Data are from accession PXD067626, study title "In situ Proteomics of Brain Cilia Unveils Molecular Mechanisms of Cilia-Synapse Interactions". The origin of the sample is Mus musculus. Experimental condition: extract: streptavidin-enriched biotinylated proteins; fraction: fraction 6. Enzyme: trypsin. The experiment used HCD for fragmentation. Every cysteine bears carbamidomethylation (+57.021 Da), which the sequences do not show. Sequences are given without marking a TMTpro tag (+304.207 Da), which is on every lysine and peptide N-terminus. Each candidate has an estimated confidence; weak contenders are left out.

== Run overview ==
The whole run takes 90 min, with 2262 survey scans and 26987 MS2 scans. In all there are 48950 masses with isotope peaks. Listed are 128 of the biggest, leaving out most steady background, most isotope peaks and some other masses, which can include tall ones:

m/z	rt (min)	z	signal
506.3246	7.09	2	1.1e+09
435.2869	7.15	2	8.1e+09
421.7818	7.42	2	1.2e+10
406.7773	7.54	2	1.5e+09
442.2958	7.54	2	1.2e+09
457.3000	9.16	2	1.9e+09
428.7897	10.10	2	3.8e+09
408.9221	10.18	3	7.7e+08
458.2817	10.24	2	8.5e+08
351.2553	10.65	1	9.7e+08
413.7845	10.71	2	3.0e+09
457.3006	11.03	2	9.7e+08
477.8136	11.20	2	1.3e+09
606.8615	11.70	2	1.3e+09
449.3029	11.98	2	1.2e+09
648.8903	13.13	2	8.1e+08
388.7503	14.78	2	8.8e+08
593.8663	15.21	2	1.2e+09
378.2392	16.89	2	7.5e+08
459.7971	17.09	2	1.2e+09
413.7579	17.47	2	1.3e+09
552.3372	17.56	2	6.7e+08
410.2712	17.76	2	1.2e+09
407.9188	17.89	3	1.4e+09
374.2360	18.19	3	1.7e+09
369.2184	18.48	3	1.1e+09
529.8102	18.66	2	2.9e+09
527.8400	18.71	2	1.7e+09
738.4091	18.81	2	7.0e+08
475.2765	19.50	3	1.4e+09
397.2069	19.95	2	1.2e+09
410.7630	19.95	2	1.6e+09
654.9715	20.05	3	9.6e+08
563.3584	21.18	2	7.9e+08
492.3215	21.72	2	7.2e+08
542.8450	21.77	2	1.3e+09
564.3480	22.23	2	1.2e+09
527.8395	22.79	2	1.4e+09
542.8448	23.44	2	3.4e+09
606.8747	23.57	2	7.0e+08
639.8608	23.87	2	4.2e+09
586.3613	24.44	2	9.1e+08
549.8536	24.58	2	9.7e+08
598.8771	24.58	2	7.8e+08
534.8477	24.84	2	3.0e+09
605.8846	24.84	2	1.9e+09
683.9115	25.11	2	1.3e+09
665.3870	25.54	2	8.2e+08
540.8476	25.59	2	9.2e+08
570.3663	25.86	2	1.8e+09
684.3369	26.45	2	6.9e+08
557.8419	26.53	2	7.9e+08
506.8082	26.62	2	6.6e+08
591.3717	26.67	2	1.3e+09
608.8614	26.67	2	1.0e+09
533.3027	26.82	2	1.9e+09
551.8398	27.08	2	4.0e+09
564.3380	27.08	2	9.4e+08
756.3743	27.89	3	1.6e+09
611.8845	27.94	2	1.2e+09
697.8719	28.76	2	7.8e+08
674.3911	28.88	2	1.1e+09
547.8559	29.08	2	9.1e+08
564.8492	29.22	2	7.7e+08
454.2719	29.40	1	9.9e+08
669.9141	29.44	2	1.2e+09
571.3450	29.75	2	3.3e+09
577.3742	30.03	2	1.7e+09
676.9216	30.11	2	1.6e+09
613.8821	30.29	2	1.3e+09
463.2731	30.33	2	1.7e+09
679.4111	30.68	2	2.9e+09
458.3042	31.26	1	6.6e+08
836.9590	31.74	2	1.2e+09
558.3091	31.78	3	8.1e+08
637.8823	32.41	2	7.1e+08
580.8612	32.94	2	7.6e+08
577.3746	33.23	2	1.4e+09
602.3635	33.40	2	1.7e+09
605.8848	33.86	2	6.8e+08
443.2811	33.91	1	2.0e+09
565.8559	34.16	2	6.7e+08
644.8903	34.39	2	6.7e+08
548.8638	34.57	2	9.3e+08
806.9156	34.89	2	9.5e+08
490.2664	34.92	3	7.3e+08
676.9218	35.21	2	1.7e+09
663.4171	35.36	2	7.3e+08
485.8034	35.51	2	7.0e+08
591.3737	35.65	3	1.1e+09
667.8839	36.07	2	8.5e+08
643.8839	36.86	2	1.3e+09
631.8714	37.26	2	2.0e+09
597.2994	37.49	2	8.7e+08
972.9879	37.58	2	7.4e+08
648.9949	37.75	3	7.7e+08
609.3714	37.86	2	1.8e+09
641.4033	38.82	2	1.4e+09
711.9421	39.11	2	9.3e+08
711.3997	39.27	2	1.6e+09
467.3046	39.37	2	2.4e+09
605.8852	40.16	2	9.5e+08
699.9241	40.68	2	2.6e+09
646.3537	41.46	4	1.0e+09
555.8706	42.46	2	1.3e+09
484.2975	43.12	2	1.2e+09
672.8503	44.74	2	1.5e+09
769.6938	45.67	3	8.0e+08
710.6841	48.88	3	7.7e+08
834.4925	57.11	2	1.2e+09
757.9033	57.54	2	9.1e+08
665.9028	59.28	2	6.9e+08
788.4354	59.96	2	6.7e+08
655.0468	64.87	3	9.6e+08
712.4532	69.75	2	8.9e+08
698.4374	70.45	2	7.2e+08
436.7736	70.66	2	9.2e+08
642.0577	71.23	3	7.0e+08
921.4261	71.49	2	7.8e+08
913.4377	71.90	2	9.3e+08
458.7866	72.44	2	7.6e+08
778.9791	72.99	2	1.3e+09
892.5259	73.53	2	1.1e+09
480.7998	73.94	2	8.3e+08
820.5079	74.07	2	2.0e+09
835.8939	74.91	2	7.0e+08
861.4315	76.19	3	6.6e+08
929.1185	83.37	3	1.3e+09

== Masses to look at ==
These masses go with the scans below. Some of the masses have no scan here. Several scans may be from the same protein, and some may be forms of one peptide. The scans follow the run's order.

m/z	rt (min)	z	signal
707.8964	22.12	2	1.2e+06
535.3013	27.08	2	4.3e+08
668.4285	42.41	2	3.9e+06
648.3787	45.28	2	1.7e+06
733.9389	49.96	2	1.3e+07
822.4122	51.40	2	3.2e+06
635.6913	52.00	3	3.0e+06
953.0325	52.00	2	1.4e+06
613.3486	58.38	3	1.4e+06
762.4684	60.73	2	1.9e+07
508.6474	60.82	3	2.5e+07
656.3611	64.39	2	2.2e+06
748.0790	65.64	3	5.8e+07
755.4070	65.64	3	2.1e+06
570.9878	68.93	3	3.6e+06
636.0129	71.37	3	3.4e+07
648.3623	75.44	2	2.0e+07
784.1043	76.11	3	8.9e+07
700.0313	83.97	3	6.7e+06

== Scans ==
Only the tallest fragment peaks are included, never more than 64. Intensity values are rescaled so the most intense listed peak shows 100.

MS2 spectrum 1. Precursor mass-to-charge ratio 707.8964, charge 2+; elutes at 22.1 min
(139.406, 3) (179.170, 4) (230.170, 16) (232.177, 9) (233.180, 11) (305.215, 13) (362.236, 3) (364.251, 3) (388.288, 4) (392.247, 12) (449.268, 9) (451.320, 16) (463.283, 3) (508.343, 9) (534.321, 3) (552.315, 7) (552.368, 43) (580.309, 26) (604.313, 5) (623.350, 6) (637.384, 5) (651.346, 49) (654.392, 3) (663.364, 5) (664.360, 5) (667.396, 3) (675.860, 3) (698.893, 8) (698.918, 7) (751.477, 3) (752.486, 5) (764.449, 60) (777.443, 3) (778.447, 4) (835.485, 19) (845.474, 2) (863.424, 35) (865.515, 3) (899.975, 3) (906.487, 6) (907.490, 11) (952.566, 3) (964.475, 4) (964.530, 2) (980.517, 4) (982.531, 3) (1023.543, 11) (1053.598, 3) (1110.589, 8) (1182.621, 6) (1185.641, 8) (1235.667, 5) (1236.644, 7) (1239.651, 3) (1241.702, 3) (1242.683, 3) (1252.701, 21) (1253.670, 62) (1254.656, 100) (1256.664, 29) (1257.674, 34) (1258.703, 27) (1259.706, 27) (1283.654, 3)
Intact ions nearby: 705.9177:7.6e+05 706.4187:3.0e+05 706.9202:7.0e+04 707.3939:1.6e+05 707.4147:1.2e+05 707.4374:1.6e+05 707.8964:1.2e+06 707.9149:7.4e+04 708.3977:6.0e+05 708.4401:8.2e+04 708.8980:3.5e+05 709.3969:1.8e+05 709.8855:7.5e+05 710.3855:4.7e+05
Fragment matches: 305.215: intact tag, 364.251: a(1), 392.247: b(1), 449.268: b(2), 451.320: y(1), 552.315: a(3), 552.368: y(2), 580.309: b(3), 623.350: a(4), 651.346: b(4), 667.396: y(3), 698.893: prec-H2O 2+, 764.449: y(4), 835.485: y(5), 863.424: b(6), 964.475: b(7), 1023.543: y(7)
Potential peptides:
#1 SGMAPDTK: almost certain
Protein: Dynamin-like GTPase OPA1, mitochondrial (Opa1, P58281)

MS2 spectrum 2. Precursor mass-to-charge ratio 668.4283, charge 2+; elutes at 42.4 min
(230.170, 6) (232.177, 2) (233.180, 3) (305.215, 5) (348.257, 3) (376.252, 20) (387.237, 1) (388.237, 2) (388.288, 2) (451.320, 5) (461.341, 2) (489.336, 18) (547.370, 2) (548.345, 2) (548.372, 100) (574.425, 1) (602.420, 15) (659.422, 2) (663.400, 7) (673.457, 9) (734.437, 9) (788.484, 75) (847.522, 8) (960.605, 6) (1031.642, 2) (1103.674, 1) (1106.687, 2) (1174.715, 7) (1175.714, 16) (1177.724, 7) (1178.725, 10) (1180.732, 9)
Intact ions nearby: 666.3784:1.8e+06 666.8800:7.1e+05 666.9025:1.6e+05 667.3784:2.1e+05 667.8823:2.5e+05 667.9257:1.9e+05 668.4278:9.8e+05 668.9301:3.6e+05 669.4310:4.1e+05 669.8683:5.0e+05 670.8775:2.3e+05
Fragment matches: 305.215: intact tag, 348.257: a(1), 376.252: b(1), 451.320: y(1), 461.341: a(2), 489.336: b(2), 548.372: y(2), 574.425: a(3), 602.420: b(3), 659.422: prec-H2O 2+, 663.400: y(3), 673.457: b(4), 734.437: y(4), 788.484: b(5), 847.522: y(5), 960.605: y(6)
Potential peptides:
#1 AIIADPK: almost certain
Protein: RNA transcription, translation and transport factor protein (RTRAF, Q9CQE8)

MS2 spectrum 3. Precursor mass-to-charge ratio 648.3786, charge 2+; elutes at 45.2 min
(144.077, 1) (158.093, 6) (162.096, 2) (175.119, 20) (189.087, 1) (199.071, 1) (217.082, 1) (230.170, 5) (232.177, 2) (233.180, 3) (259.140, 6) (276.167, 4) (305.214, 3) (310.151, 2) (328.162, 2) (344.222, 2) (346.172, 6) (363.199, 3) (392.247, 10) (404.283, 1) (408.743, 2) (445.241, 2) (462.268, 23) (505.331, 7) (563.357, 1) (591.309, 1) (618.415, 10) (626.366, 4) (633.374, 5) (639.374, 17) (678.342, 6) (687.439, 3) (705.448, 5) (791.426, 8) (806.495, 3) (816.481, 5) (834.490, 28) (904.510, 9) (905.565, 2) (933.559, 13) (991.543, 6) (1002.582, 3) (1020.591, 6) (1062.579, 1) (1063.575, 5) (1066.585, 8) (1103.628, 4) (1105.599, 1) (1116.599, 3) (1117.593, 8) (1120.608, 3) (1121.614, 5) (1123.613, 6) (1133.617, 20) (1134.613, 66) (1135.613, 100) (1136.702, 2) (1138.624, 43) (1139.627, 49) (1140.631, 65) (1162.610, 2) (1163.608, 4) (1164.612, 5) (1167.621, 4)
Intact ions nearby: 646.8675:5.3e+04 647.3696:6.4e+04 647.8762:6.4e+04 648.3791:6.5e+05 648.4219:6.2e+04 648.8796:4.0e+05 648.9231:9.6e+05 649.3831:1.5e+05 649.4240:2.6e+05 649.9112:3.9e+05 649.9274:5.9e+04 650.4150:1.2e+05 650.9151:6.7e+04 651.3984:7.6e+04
Fragment matches: 158.093: y(1)-NH3, 175.119: y(1), 259.140: y(2)-NH3, 276.167: y(2), 305.214: intact tag, 346.172: y(3)-NH3, 363.199: y(3), 392.247: b(1), 445.241: y(4)-NH3, 462.268: y(4), 505.331: b(2), 591.309: y(5), 618.415: b(3), 639.374: prec-H2O 2+, 678.342: y(6), 687.439: b(4)-H2O, 705.448: b(4), 791.426: y(7), 806.495: a(5), 816.481: b(5)-H2O, 834.490: b(5), 904.510: y(8), 905.565: a(6), 933.559: b(6), 1002.582: b(7)-H2O, 1020.591: b(7), 1103.628: b(8)-H2O
Potential peptides:
#1 SILSEVSTR: almost certain
Protein: Cytoplasmic dynein 1 light intermediate chain 2 (Dync1li2, Q6PDL0)

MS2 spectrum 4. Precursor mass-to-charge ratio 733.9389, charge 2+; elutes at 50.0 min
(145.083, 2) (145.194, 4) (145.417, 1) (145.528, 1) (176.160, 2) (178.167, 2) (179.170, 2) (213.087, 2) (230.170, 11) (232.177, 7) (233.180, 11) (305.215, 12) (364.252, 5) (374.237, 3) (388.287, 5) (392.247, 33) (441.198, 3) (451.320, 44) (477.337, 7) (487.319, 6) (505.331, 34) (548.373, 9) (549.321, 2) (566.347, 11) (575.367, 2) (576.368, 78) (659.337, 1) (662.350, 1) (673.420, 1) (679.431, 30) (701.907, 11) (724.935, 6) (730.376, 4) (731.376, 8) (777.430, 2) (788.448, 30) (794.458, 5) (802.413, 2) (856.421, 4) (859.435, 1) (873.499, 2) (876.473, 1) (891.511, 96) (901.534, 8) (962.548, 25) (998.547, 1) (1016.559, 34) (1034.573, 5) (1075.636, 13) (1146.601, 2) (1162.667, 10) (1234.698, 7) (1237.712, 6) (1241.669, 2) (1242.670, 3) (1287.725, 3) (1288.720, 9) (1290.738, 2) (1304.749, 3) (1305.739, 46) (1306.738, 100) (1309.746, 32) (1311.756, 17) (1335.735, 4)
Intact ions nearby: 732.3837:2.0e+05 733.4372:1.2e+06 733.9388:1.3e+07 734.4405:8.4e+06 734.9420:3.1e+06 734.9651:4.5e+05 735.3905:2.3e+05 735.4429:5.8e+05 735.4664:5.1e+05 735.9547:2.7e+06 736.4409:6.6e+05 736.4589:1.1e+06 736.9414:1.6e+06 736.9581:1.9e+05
Fragment matches: 213.087: internal PD, 305.215: intact tag, 364.252: a(1), 392.247: b(1), 441.198: internal PDLD, 451.320: y(1), 477.337: a(2), 487.319: b(2)-H2O, 505.331: b(2), 548.373: a(3), 549.321: y(2)-NH3, 566.347: y(2), 576.368: b(3), 673.420: b(4), 679.431: y(3), 724.935: prec-H2O 2+, 777.430: y(4)-NH3, 788.448: b(5), 794.458: y(4), 873.499: y(5)-H2O, 891.511: y(5), 901.534: b(6), 962.548: y(6), 998.547: b(7)-H2O, 1016.559: b(7), 1075.636: y(7)
Potential peptides:
#1 SLAPDLDK: almost certain
Protein: Dynamin-like GTPase OPA1, mitochondrial (Opa1, P58281)

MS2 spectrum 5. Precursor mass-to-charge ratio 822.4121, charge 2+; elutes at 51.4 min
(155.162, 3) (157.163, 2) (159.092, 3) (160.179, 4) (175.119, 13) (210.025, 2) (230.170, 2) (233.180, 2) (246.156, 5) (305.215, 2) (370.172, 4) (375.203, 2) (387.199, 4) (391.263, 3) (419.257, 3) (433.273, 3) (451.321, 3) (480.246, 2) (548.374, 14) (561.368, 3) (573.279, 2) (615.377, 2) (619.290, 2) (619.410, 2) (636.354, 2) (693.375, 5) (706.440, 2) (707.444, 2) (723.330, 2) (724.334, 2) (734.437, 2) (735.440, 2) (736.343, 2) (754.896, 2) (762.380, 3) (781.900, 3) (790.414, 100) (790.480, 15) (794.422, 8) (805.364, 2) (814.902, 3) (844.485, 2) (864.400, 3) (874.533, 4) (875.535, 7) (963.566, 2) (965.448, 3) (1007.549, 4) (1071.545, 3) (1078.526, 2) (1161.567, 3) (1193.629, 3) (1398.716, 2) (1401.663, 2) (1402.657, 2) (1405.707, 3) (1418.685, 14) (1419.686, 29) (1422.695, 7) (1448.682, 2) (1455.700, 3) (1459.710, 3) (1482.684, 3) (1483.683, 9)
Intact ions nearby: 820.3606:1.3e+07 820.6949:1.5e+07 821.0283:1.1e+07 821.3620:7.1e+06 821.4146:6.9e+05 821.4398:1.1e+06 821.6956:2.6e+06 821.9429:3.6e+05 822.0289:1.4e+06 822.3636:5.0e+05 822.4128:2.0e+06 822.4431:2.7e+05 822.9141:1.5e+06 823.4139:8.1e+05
Fragment matches: 159.092: immonium W, 175.119: y(1), 305.215: intact tag, 370.172: y(3)-NH3, 387.199: y(3), 391.263: a(1), 419.257: b(1), 573.279: y(4), 615.377: b(3)-CH4SO, 736.343: y(5), 790.414: prec-CH4SO 2+, 844.485: b(5)-CH4SO, 864.400: y(6), 965.448: y(7), 1007.549: b(6)-CH4SO, 1071.545: b(6), 1078.526: y(8), 1161.567: y(9)-CH4SO, 1193.629: b(7)-CH4SO, 1405.707: b(9)-CH4SO
Potential peptides:
#1 NM(ox)ITQYWPDR: highly likely
Protein: Importin-7 (Ipo7, Q9EPL8)

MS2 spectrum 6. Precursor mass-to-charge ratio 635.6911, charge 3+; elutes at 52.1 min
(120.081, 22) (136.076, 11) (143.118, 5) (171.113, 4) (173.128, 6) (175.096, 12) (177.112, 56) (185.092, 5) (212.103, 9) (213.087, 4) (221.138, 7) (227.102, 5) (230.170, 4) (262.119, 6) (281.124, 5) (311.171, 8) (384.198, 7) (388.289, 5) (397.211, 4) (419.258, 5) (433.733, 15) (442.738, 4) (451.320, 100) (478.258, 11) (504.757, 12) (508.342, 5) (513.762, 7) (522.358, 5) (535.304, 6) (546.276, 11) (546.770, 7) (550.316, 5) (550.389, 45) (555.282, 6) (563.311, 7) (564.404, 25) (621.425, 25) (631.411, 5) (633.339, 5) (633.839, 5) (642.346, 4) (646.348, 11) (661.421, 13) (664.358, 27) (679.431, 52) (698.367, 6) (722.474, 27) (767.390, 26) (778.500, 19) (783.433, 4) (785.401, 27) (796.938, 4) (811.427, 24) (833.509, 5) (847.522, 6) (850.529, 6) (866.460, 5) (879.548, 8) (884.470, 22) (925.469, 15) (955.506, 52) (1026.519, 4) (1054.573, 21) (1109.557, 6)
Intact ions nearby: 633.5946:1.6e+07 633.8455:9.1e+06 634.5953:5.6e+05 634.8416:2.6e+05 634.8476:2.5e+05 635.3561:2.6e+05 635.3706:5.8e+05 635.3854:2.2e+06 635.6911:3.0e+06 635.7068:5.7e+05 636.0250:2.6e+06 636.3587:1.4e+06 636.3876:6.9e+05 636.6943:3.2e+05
Fragment matches: 120.081: immonium F, 419.258: b(1), 451.320: y(1), 563.311: b(3), 564.404: y(2), 646.348: b(4)-H2O, 661.421: y(3)-H2O, 664.358: b(4), 679.431: y(3), 778.500: y(4), 783.433: a(5), 811.427: b(5), 879.548: y(5), 925.469: b(6), 1026.519: b(7), 1109.557: b(8)-H2O
Potential peptides:
#1 NSGTFNTTVDIK: almost certain
Protein: Dynamin-like GTPase OPA1, mitochondrial (Opa1, P58281)

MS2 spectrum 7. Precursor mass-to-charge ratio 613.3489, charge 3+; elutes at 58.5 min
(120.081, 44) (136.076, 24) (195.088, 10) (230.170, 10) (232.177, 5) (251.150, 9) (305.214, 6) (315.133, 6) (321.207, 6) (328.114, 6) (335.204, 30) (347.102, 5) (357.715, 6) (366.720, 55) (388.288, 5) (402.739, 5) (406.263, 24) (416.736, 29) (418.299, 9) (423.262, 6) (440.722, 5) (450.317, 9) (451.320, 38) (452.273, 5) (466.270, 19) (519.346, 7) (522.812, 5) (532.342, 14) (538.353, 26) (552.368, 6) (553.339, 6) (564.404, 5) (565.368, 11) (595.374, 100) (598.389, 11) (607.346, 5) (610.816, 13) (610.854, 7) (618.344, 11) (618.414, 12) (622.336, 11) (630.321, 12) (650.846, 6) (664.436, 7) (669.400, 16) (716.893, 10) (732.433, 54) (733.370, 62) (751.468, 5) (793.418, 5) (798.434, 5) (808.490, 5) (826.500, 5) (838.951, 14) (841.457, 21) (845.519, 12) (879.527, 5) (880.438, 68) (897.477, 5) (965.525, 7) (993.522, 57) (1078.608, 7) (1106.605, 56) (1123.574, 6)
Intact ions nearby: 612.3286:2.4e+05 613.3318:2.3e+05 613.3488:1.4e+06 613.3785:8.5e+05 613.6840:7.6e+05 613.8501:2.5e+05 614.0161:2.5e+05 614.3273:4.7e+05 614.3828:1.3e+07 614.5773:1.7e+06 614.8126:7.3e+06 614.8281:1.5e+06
Fragment matches: 120.081: immonium F, 195.088: internal HG, 251.150: internal LH, 305.214: intact tag, 328.114: internal PDD, 357.715: y(4)-H2O 2+, 366.720: y(4) 2+, 406.263: b(1), 423.262: y(5) 2+, 451.320: y(1), 538.353: y(2), 553.339: y(7) 2+, 595.374: y(3), 607.346: prec-H2O 3+, 610.854: y(8) 2+, 618.344: b(3), 622.336: b(8) 2+, 650.846: b(9) 2+, 716.893: y(10) 2+, 732.433: y(4), 733.370: b(4), 845.519: y(5), 880.438: b(5), 965.525: a(6), 993.522: b(6), 1078.608: a(7), 1106.605: b(7)
Potential peptides:
#1 TPDDFLLHGSK: almost certain
Protein: G protein-regulated inducer of neurite outgrowth 3 (Gprin3, Q8BWS5)

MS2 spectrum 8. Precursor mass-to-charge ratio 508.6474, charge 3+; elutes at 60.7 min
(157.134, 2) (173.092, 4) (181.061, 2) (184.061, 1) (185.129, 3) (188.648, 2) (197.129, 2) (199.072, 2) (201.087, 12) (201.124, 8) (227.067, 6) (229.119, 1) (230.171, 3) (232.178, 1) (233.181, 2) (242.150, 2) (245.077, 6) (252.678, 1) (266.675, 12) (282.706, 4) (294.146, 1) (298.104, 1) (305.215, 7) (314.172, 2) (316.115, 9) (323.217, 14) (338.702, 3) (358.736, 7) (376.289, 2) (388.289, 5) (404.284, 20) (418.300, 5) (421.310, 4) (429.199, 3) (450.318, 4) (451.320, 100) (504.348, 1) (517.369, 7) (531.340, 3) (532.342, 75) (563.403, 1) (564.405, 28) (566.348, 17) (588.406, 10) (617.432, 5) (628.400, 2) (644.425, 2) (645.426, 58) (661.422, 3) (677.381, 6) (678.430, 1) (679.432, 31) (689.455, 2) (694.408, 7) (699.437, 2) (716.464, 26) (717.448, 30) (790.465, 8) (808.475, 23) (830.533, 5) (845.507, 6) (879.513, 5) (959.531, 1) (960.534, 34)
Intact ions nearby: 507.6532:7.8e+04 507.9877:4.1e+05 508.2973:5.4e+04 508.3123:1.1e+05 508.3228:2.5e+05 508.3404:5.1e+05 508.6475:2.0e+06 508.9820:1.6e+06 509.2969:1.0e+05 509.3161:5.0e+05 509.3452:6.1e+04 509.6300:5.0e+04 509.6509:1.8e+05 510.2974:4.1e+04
Fragment matches: 157.134: internal LA-CO, 173.092: internal AE-CO, 185.129: internal LA, 201.087: internal AE, 201.124: internal DL-CO, 227.067: internal ED-H2O, 229.119: internal DL, 242.150: internal QL, 245.077: internal ED, 282.706: y(2) 2+, 298.104: internal AED-H2O, 305.215: intact tag, 314.172: internal LAE, 316.115: internal AED, 376.289: a(1), 404.284: b(1), 429.199: internal LAED, 451.320: y(1), 504.348: a(2), 532.342: b(2), 564.405: y(2), 617.432: a(3), 628.400: b(3)-NH3, 645.426: b(3), 661.422: y(3)-H2O, 679.432: y(3), 699.437: b(4)-NH3, 716.464: b(4), 790.465: y(4)-H2O, 808.475: y(4), 845.507: b(5), 879.513: y(5), 960.534: b(6)
Potential peptides:
#1 VQLAEDLK: almost certain
Protein: Dynamin-like GTPase OPA1, mitochondrial (Opa1, P58281)

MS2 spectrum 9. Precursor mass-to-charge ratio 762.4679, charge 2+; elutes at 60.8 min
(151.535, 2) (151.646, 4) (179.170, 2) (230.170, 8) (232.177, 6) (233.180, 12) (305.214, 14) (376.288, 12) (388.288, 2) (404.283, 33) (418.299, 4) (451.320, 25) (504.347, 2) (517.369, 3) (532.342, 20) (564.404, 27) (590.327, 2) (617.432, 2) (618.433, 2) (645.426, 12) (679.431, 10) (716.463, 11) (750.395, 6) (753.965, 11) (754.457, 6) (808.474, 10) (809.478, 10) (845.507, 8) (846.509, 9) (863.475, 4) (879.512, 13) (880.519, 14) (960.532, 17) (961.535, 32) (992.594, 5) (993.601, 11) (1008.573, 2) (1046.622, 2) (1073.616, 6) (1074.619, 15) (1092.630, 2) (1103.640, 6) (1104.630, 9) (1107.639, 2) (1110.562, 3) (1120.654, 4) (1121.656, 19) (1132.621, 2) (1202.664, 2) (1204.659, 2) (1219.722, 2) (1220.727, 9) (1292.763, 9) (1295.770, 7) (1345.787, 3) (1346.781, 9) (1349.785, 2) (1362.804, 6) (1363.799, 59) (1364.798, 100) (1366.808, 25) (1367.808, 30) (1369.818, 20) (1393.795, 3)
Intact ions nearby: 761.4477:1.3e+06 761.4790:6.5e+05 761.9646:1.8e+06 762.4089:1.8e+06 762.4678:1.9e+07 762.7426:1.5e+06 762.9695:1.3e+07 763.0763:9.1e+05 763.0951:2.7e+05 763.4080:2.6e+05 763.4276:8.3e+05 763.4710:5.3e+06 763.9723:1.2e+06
Same neutral mass as scan 8, in a different charge state and at about the same time. The peaks in common include scan 8's b(4), b(5), b(6), y(1), y(2), y(3), y(4) and y(5).
Fragment matches: 305.214: intact tag, 376.288: a(1), 404.283: b(1), 451.320: y(1), 504.347: a(2), 532.342: b(2), 564.404: y(2), 617.432: a(3), 645.426: b(3), 679.431: y(3), 716.463: b(4), 808.474: y(4), 809.478: y(4) iso1, 845.507: b(5), 879.512: y(5), 880.519: y(5) iso1, 960.532: b(6), 992.594: y(6), 1073.616: b(7), 1120.654: y(7)
Potential peptides:
#1 VQLAEDLK: almost certain
Protein: Dynamin-like GTPase OPA1, mitochondrial (Opa1, P58281)

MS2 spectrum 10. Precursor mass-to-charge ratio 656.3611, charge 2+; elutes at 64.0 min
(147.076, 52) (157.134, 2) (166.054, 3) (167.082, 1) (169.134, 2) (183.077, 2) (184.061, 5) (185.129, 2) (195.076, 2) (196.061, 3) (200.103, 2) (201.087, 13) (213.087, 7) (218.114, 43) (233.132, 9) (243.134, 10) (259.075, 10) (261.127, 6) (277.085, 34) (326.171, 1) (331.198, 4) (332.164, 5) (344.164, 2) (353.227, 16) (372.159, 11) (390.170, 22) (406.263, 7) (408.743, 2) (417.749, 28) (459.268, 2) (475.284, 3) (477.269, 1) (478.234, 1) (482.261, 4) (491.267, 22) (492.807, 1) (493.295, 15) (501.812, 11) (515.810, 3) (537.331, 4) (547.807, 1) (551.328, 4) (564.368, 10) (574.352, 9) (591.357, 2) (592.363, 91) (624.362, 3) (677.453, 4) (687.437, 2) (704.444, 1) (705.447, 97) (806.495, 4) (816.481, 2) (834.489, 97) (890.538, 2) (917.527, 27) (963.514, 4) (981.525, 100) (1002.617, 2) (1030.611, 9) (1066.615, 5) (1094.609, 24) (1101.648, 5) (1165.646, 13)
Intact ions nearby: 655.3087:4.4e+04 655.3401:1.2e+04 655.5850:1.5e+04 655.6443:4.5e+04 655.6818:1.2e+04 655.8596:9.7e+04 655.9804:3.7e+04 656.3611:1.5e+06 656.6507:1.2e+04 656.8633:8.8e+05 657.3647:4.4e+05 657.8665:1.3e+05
Fragment matches: 147.076: y(1), 157.134: internal IA-CO, 185.129: internal IA, 200.103: y(2)-H2O, 201.087: y(2)-NH3, 218.114: y(2), 233.132: internal M(ox)I-CO, 243.134: internal LE, 259.075: internal EM(ox)-H2O, 261.127: internal M(ox)I, 277.085: internal EM(ox), 331.198: y(3), 332.164: internal M(ox)IA, 372.159: internal LEM(ox)-H2O, 390.170: internal LEM(ox), 406.263: b(1), 475.284: b(2)-H2O, 478.234: y(4), 493.295: b(2), 564.368: a(3), 574.352: b(3)-H2O, 592.363: b(3), 624.362: prec-CH4SO 2+, 677.453: a(4), 687.437: b(4)-H2O, 705.447: b(4), 806.495: a(5), 816.481: b(5)-H2O, 834.489: b(5), 917.527: b(6)-CH4SO, 963.514: b(6)-H2O, 981.525: b(6), 1030.611: b(7)-CH4SO, 1066.615: a(7), 1094.609: b(7), 1101.648: b(8)-CH4SO, 1165.646: b(8)
Potential peptides:
#1 TSVLEM(ox)IAQ: almost certain
Protein: Dynamin-like GTPase OPA1, mitochondrial (Opa1, P58281)

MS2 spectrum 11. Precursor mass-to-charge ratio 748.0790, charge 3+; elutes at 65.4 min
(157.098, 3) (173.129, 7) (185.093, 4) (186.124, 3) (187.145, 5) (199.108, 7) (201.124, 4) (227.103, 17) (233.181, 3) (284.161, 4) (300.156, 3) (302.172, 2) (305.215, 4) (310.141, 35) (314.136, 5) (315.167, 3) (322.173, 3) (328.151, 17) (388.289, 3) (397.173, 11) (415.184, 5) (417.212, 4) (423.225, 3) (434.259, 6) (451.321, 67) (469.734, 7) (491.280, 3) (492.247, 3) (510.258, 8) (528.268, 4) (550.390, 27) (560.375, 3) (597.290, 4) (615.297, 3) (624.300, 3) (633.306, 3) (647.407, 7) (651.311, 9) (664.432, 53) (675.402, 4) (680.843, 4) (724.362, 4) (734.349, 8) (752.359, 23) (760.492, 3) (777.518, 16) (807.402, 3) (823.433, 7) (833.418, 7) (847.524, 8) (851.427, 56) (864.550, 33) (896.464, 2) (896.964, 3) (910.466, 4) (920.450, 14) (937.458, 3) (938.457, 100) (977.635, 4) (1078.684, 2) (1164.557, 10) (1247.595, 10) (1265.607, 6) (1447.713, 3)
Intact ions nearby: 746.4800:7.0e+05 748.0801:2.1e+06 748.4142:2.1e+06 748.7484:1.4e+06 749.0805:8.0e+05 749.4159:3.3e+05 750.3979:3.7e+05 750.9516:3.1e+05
Fragment matches: 157.098: internal SP-CO, 173.129: internal TV-CO, 185.093: internal SP, 199.108: internal PE-CO, 201.124: internal TV, 227.103: internal PE, 284.161: internal VSP, 302.172: internal TIS, 305.215: intact tag, 310.141: internal PET-H2O, 314.136: internal SPE, 315.167: internal SLN, 328.151: internal PET, 415.184: internal SPET, 434.259: b(1), 451.321: y(1), 491.280: b(2), 528.268: internal PETIS, 550.390: y(2), 633.306: b(3)-H2O, 647.407: y(3)-NH3, 651.311: b(3), 664.432: y(3), 724.362: a(4), 734.349: b(4)-H2O, 752.359: b(4), 760.492: y(4)-NH3, 777.518: y(4), 823.433: a(5), 833.418: b(5)-H2O, 847.524: y(5)-NH3, 851.427: b(5), 864.550: y(5), 910.466: a(6), 920.450: b(6)-H2O, 938.457: b(6), 977.635: y(6), 1078.684: y(7), 1164.557: b(8), 1247.595: b(9)-H2O, 1265.607: b(9), 1447.713: b(11)-H2O
Potential peptides:
#1 EGCTVSPETISLNVK: almost certain
Protein: Dynamin-like GTPase OPA1, mitochondrial (Opa1, P58281)

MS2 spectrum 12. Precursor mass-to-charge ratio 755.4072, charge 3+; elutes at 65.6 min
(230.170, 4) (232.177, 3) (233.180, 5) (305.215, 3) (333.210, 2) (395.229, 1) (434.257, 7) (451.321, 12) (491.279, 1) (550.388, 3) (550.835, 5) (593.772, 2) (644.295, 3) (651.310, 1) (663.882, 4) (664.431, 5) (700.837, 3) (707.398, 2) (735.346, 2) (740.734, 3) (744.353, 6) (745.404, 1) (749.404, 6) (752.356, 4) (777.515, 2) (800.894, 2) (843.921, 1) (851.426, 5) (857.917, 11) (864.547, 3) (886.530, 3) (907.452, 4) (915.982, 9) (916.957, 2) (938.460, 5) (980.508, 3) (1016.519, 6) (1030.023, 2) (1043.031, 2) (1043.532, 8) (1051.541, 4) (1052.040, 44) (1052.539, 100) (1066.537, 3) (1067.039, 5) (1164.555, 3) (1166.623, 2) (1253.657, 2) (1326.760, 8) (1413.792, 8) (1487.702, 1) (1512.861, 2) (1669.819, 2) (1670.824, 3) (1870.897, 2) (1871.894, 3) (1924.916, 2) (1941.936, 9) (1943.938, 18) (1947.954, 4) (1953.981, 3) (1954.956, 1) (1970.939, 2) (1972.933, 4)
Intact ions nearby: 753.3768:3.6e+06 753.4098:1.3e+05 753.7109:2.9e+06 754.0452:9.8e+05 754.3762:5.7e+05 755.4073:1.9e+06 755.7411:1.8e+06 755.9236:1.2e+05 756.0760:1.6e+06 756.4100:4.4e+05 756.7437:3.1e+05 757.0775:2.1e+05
Fragment matches: no assignments
Potential peptides: no reliable match

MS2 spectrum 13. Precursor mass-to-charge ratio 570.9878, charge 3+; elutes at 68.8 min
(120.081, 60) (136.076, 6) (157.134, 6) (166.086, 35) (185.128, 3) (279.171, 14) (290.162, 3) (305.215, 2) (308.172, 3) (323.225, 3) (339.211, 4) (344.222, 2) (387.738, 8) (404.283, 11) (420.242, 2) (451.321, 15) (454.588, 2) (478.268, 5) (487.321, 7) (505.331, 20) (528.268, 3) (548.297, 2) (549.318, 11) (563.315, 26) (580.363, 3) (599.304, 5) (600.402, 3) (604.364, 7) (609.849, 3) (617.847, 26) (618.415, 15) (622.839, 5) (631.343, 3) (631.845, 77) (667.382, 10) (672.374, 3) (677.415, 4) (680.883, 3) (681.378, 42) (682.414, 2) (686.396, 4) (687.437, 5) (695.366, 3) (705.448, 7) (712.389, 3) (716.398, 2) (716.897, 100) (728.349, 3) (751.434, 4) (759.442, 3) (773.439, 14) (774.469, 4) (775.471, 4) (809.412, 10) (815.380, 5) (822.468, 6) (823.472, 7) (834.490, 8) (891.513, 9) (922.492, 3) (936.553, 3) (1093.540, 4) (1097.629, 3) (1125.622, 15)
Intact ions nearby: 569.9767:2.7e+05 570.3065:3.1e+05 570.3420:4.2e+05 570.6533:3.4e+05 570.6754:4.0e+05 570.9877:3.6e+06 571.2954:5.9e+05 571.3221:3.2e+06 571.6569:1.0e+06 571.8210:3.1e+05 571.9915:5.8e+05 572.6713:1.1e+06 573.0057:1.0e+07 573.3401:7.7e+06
Fragment matches: 120.081: immonium F, 157.134: internal AL-CO, 166.086: y(1), 185.128: internal AL, 279.171: y(2), 305.215: intact tag, 308.172: internal HVA, 404.283: b(1), 487.321: b(2)-H2O, 505.331: b(2), 563.315: b(8) 2+, 600.402: b(3)-H2O, 618.415: b(3), 622.839: b(9)-H2O 2+, 631.845: b(9) 2+, 672.374: b(10)-H2O 2+, 681.378: b(10) 2+, 687.437: b(4)-H2O, 705.448: b(4), 716.897: b(11) 2+, 773.439: b(12) 2+, 834.490: b(5), 891.513: b(6), 1093.540: y(10), 1097.629: a(8), 1125.622: b(8)
Potential peptides:
#1 VTLSEGPHHVALF: almost certain
Protein: Dynamin-like GTPase OPA1, mitochondrial (Opa1, P58281)

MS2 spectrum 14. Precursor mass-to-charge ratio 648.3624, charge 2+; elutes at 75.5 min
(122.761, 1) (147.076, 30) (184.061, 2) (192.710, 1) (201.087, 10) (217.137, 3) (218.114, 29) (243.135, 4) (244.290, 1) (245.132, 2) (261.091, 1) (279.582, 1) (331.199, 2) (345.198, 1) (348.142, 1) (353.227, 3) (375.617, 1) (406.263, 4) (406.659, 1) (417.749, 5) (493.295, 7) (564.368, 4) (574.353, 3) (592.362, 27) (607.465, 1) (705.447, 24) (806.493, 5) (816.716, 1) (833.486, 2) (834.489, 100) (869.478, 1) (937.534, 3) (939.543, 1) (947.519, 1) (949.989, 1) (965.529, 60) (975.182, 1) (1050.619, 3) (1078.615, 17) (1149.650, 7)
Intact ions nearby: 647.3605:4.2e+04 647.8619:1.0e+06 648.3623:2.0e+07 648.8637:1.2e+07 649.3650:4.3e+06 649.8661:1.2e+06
Against scan 10, this peptide measures about 16.00 Da lighter. Recurring here: scan 10's b(1), b(2), b(3), b(4), b(5), y(1), y(2) and y(3). Moved by the same mass: scan 10's b(6) to 965.529, b(7) to 1078.615, b(8) to 1149.650.
Fragment matches: 147.076: y(1), 201.087: y(2)-NH3, 217.137: internal MI-CO, 218.114: y(2), 243.135: internal LE, 245.132: internal MI, 261.091: internal EM, 331.199: y(3), 406.263: b(1), 493.295: b(2), 564.368: a(3), 574.353: b(3)-H2O, 592.362: b(3), 705.447: b(4), 806.493: a(5), 834.489: b(5), 937.534: a(6), 947.519: b(6)-H2O, 965.529: b(6), 1050.619: a(7), 1078.615: b(7), 1149.650: b(8)
Potential peptides:
#1 TSVLEMIAQ: almost certain
Protein: Dynamin-like GTPase OPA1, mitochondrial (Opa1, P58281)

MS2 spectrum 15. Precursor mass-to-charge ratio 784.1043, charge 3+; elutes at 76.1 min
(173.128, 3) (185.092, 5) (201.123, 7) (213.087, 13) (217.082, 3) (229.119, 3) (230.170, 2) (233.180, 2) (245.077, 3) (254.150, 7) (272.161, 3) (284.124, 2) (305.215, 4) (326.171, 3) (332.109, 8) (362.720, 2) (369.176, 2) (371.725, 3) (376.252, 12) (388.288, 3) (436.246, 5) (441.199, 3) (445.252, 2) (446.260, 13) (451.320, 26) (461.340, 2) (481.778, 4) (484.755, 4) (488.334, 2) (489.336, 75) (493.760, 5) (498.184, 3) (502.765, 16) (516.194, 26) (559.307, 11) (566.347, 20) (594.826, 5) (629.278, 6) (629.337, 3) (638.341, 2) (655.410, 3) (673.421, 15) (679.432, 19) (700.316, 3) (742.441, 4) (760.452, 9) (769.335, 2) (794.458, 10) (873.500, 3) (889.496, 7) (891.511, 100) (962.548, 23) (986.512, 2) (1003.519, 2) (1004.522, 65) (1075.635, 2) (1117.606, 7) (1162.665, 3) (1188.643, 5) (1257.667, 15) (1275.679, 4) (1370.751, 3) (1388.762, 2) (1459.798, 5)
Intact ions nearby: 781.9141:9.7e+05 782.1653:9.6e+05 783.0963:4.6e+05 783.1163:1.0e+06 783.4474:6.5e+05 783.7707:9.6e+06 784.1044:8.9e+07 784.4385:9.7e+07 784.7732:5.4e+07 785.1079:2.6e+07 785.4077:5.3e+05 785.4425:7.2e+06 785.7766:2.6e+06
Compared with scan 4, the neutral mass is about 883.43 Da heavier. The peaks in common include scan 4's y(1), y(2), y(3), y(4), y(5), y(6) and y(7). Shifted by that mass: that scan's b(1) to 1275.679 (b(10) here), b(2) to 1388.762 (b(11) here), b(3) to 1459.798 (b(12) here).
Fragment matches: 173.128: internal SL-CO, 185.092: internal PS, 201.123: internal SL, 213.087: internal PD, 217.082: internal SE, 229.119: internal DL, 245.077: internal ED, 254.150: internal LAS-H2O, 272.161: internal LAS, 284.124: internal APD, 305.215: intact tag, 326.171: internal PDL, 332.109: internal SED, 376.252: b(1), 441.199: internal PDLD, 446.260: y(5) 2+, 451.320: y(1), 461.340: a(2), 481.778: y(6) 2+, 489.336: b(2), 516.194: internal PSSED, 566.347: y(2), 629.278: internal PSSEDL, 655.410: b(4)-H2O, 673.421: b(4), 679.432: y(3), 742.441: b(5)-H2O, 760.452: b(5), 794.458: y(4), 873.500: y(5)-H2O, 889.496: b(6), 891.511: y(5), 962.548: y(6), 986.512: b(7)-H2O, 1004.522: b(7), 1075.635: y(7), 1117.606: b(8), 1162.665: y(8), 1188.643: b(9), 1257.667: b(10)-H2O, 1275.679: b(10), 1370.751: b(11)-H2O, 1388.762: b(11), 1459.798: b(12)
Potential peptides:
#1 ALPSSEDLASLAPDLDK: almost certain
Protein: Dynamin-like GTPase OPA1, mitochondrial (Opa1, P58281)

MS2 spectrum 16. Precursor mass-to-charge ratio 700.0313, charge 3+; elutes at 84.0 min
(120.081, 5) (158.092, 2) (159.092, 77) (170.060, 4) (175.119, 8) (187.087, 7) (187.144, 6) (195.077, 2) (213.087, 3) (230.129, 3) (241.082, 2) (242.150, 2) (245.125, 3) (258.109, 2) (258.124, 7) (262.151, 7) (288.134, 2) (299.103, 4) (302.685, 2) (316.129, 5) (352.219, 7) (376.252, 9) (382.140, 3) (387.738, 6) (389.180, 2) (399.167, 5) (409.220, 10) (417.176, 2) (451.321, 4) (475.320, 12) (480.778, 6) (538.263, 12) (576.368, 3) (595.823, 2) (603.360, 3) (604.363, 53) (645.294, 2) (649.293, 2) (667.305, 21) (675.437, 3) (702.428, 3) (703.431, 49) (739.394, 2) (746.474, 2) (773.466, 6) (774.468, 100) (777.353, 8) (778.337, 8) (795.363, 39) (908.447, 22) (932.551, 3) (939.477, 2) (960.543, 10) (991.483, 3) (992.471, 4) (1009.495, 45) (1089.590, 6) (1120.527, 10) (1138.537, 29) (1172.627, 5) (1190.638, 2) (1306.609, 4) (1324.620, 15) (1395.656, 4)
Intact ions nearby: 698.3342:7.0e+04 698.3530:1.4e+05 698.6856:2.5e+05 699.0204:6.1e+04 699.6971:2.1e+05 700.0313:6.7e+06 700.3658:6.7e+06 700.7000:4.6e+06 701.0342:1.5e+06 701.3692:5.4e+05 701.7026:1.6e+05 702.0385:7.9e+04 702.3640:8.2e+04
Fragment matches: 120.081: immonium F, 158.092: y(1)-NH3, 159.092: immonium W, 175.119: y(1), 230.129: internal AW-CO, 242.150: internal LQ, 245.125: y(2)-NH3, 258.109: internal QE, 258.124: internal AW, 262.151: y(2), 288.134: internal WE-CO, 316.129: internal WE, 376.252: b(1), 389.180: y(6)-H2O 2+, 399.167: internal WET-H2O, 409.220: y(3), 417.176: internal WET, 475.320: b(2), 538.263: y(4), 576.368: a(3), 604.363: b(3), 649.293: y(5)-H2O, 667.305: y(5), 675.437: a(4), 703.431: b(4), 746.474: a(5), 774.468: b(5), 777.353: y(6)-H2O, 778.337: y(6)-NH3, 795.363: y(6), 908.447: y(7), 932.551: a(6), 960.543: b(6), 991.483: y(8)-H2O, 992.471: y(8)-NH3, 1009.495: y(8), 1089.590: b(7), 1120.527: y(9)-H2O, 1138.537: y(9), 1172.627: b(8)-H2O, 1190.638: b(8), 1306.609: y(10)-H2O, 1324.620: y(10), 1395.656: y(11)
Potential peptides:
#1 AVEVAWETLQEEFSR: almost certain
Protein: Dynamin-like GTPase OPA1, mitochondrial (Opa1, P58281)

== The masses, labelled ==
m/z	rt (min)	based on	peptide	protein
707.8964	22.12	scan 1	SGMAPDTK	Opa1
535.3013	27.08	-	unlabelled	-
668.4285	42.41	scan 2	AIIADPK	RTRAF
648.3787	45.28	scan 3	SILSEVSTR	Dync1li2
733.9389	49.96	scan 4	SLAPDLDK	Opa1
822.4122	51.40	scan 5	NM(ox)ITQYWPDR	Ipo7
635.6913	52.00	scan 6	NSGTFNTTVDIK	Opa1
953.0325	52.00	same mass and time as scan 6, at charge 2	NSGTFNTTVDIK	Opa1
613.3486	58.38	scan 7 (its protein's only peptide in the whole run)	TPDDFLLHGSK	Gprin3 (rests on one peptide)
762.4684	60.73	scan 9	VQLAEDLK	Opa1
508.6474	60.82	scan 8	VQLAEDLK	Opa1
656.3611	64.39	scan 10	TSVLEM(ox)IAQ	Opa1
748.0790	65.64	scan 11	EGCTVSPETISLNVK	Opa1
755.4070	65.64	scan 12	unlabelled	-
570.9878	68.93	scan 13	VTLSEGPHHVALF	Opa1
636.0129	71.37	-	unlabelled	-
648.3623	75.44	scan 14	TSVLEMIAQ	Opa1
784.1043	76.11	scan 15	ALPSSEDLASLAPDLDK	Opa1
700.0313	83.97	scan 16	AVEVAWETLQEEFSR	Opa1

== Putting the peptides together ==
- Scans 1, 4, 6, 8, 9, 10, 11, 13, 14, 15 and 16: 9 peptides of Dynamin-like GTPase OPA1, mitochondrial (Opa1, P58281). These scans cover residues 155-171, 302-310, 329-341, 373-387, 408-415, 645-656, 669-683 and 933-940 of its 960 residues.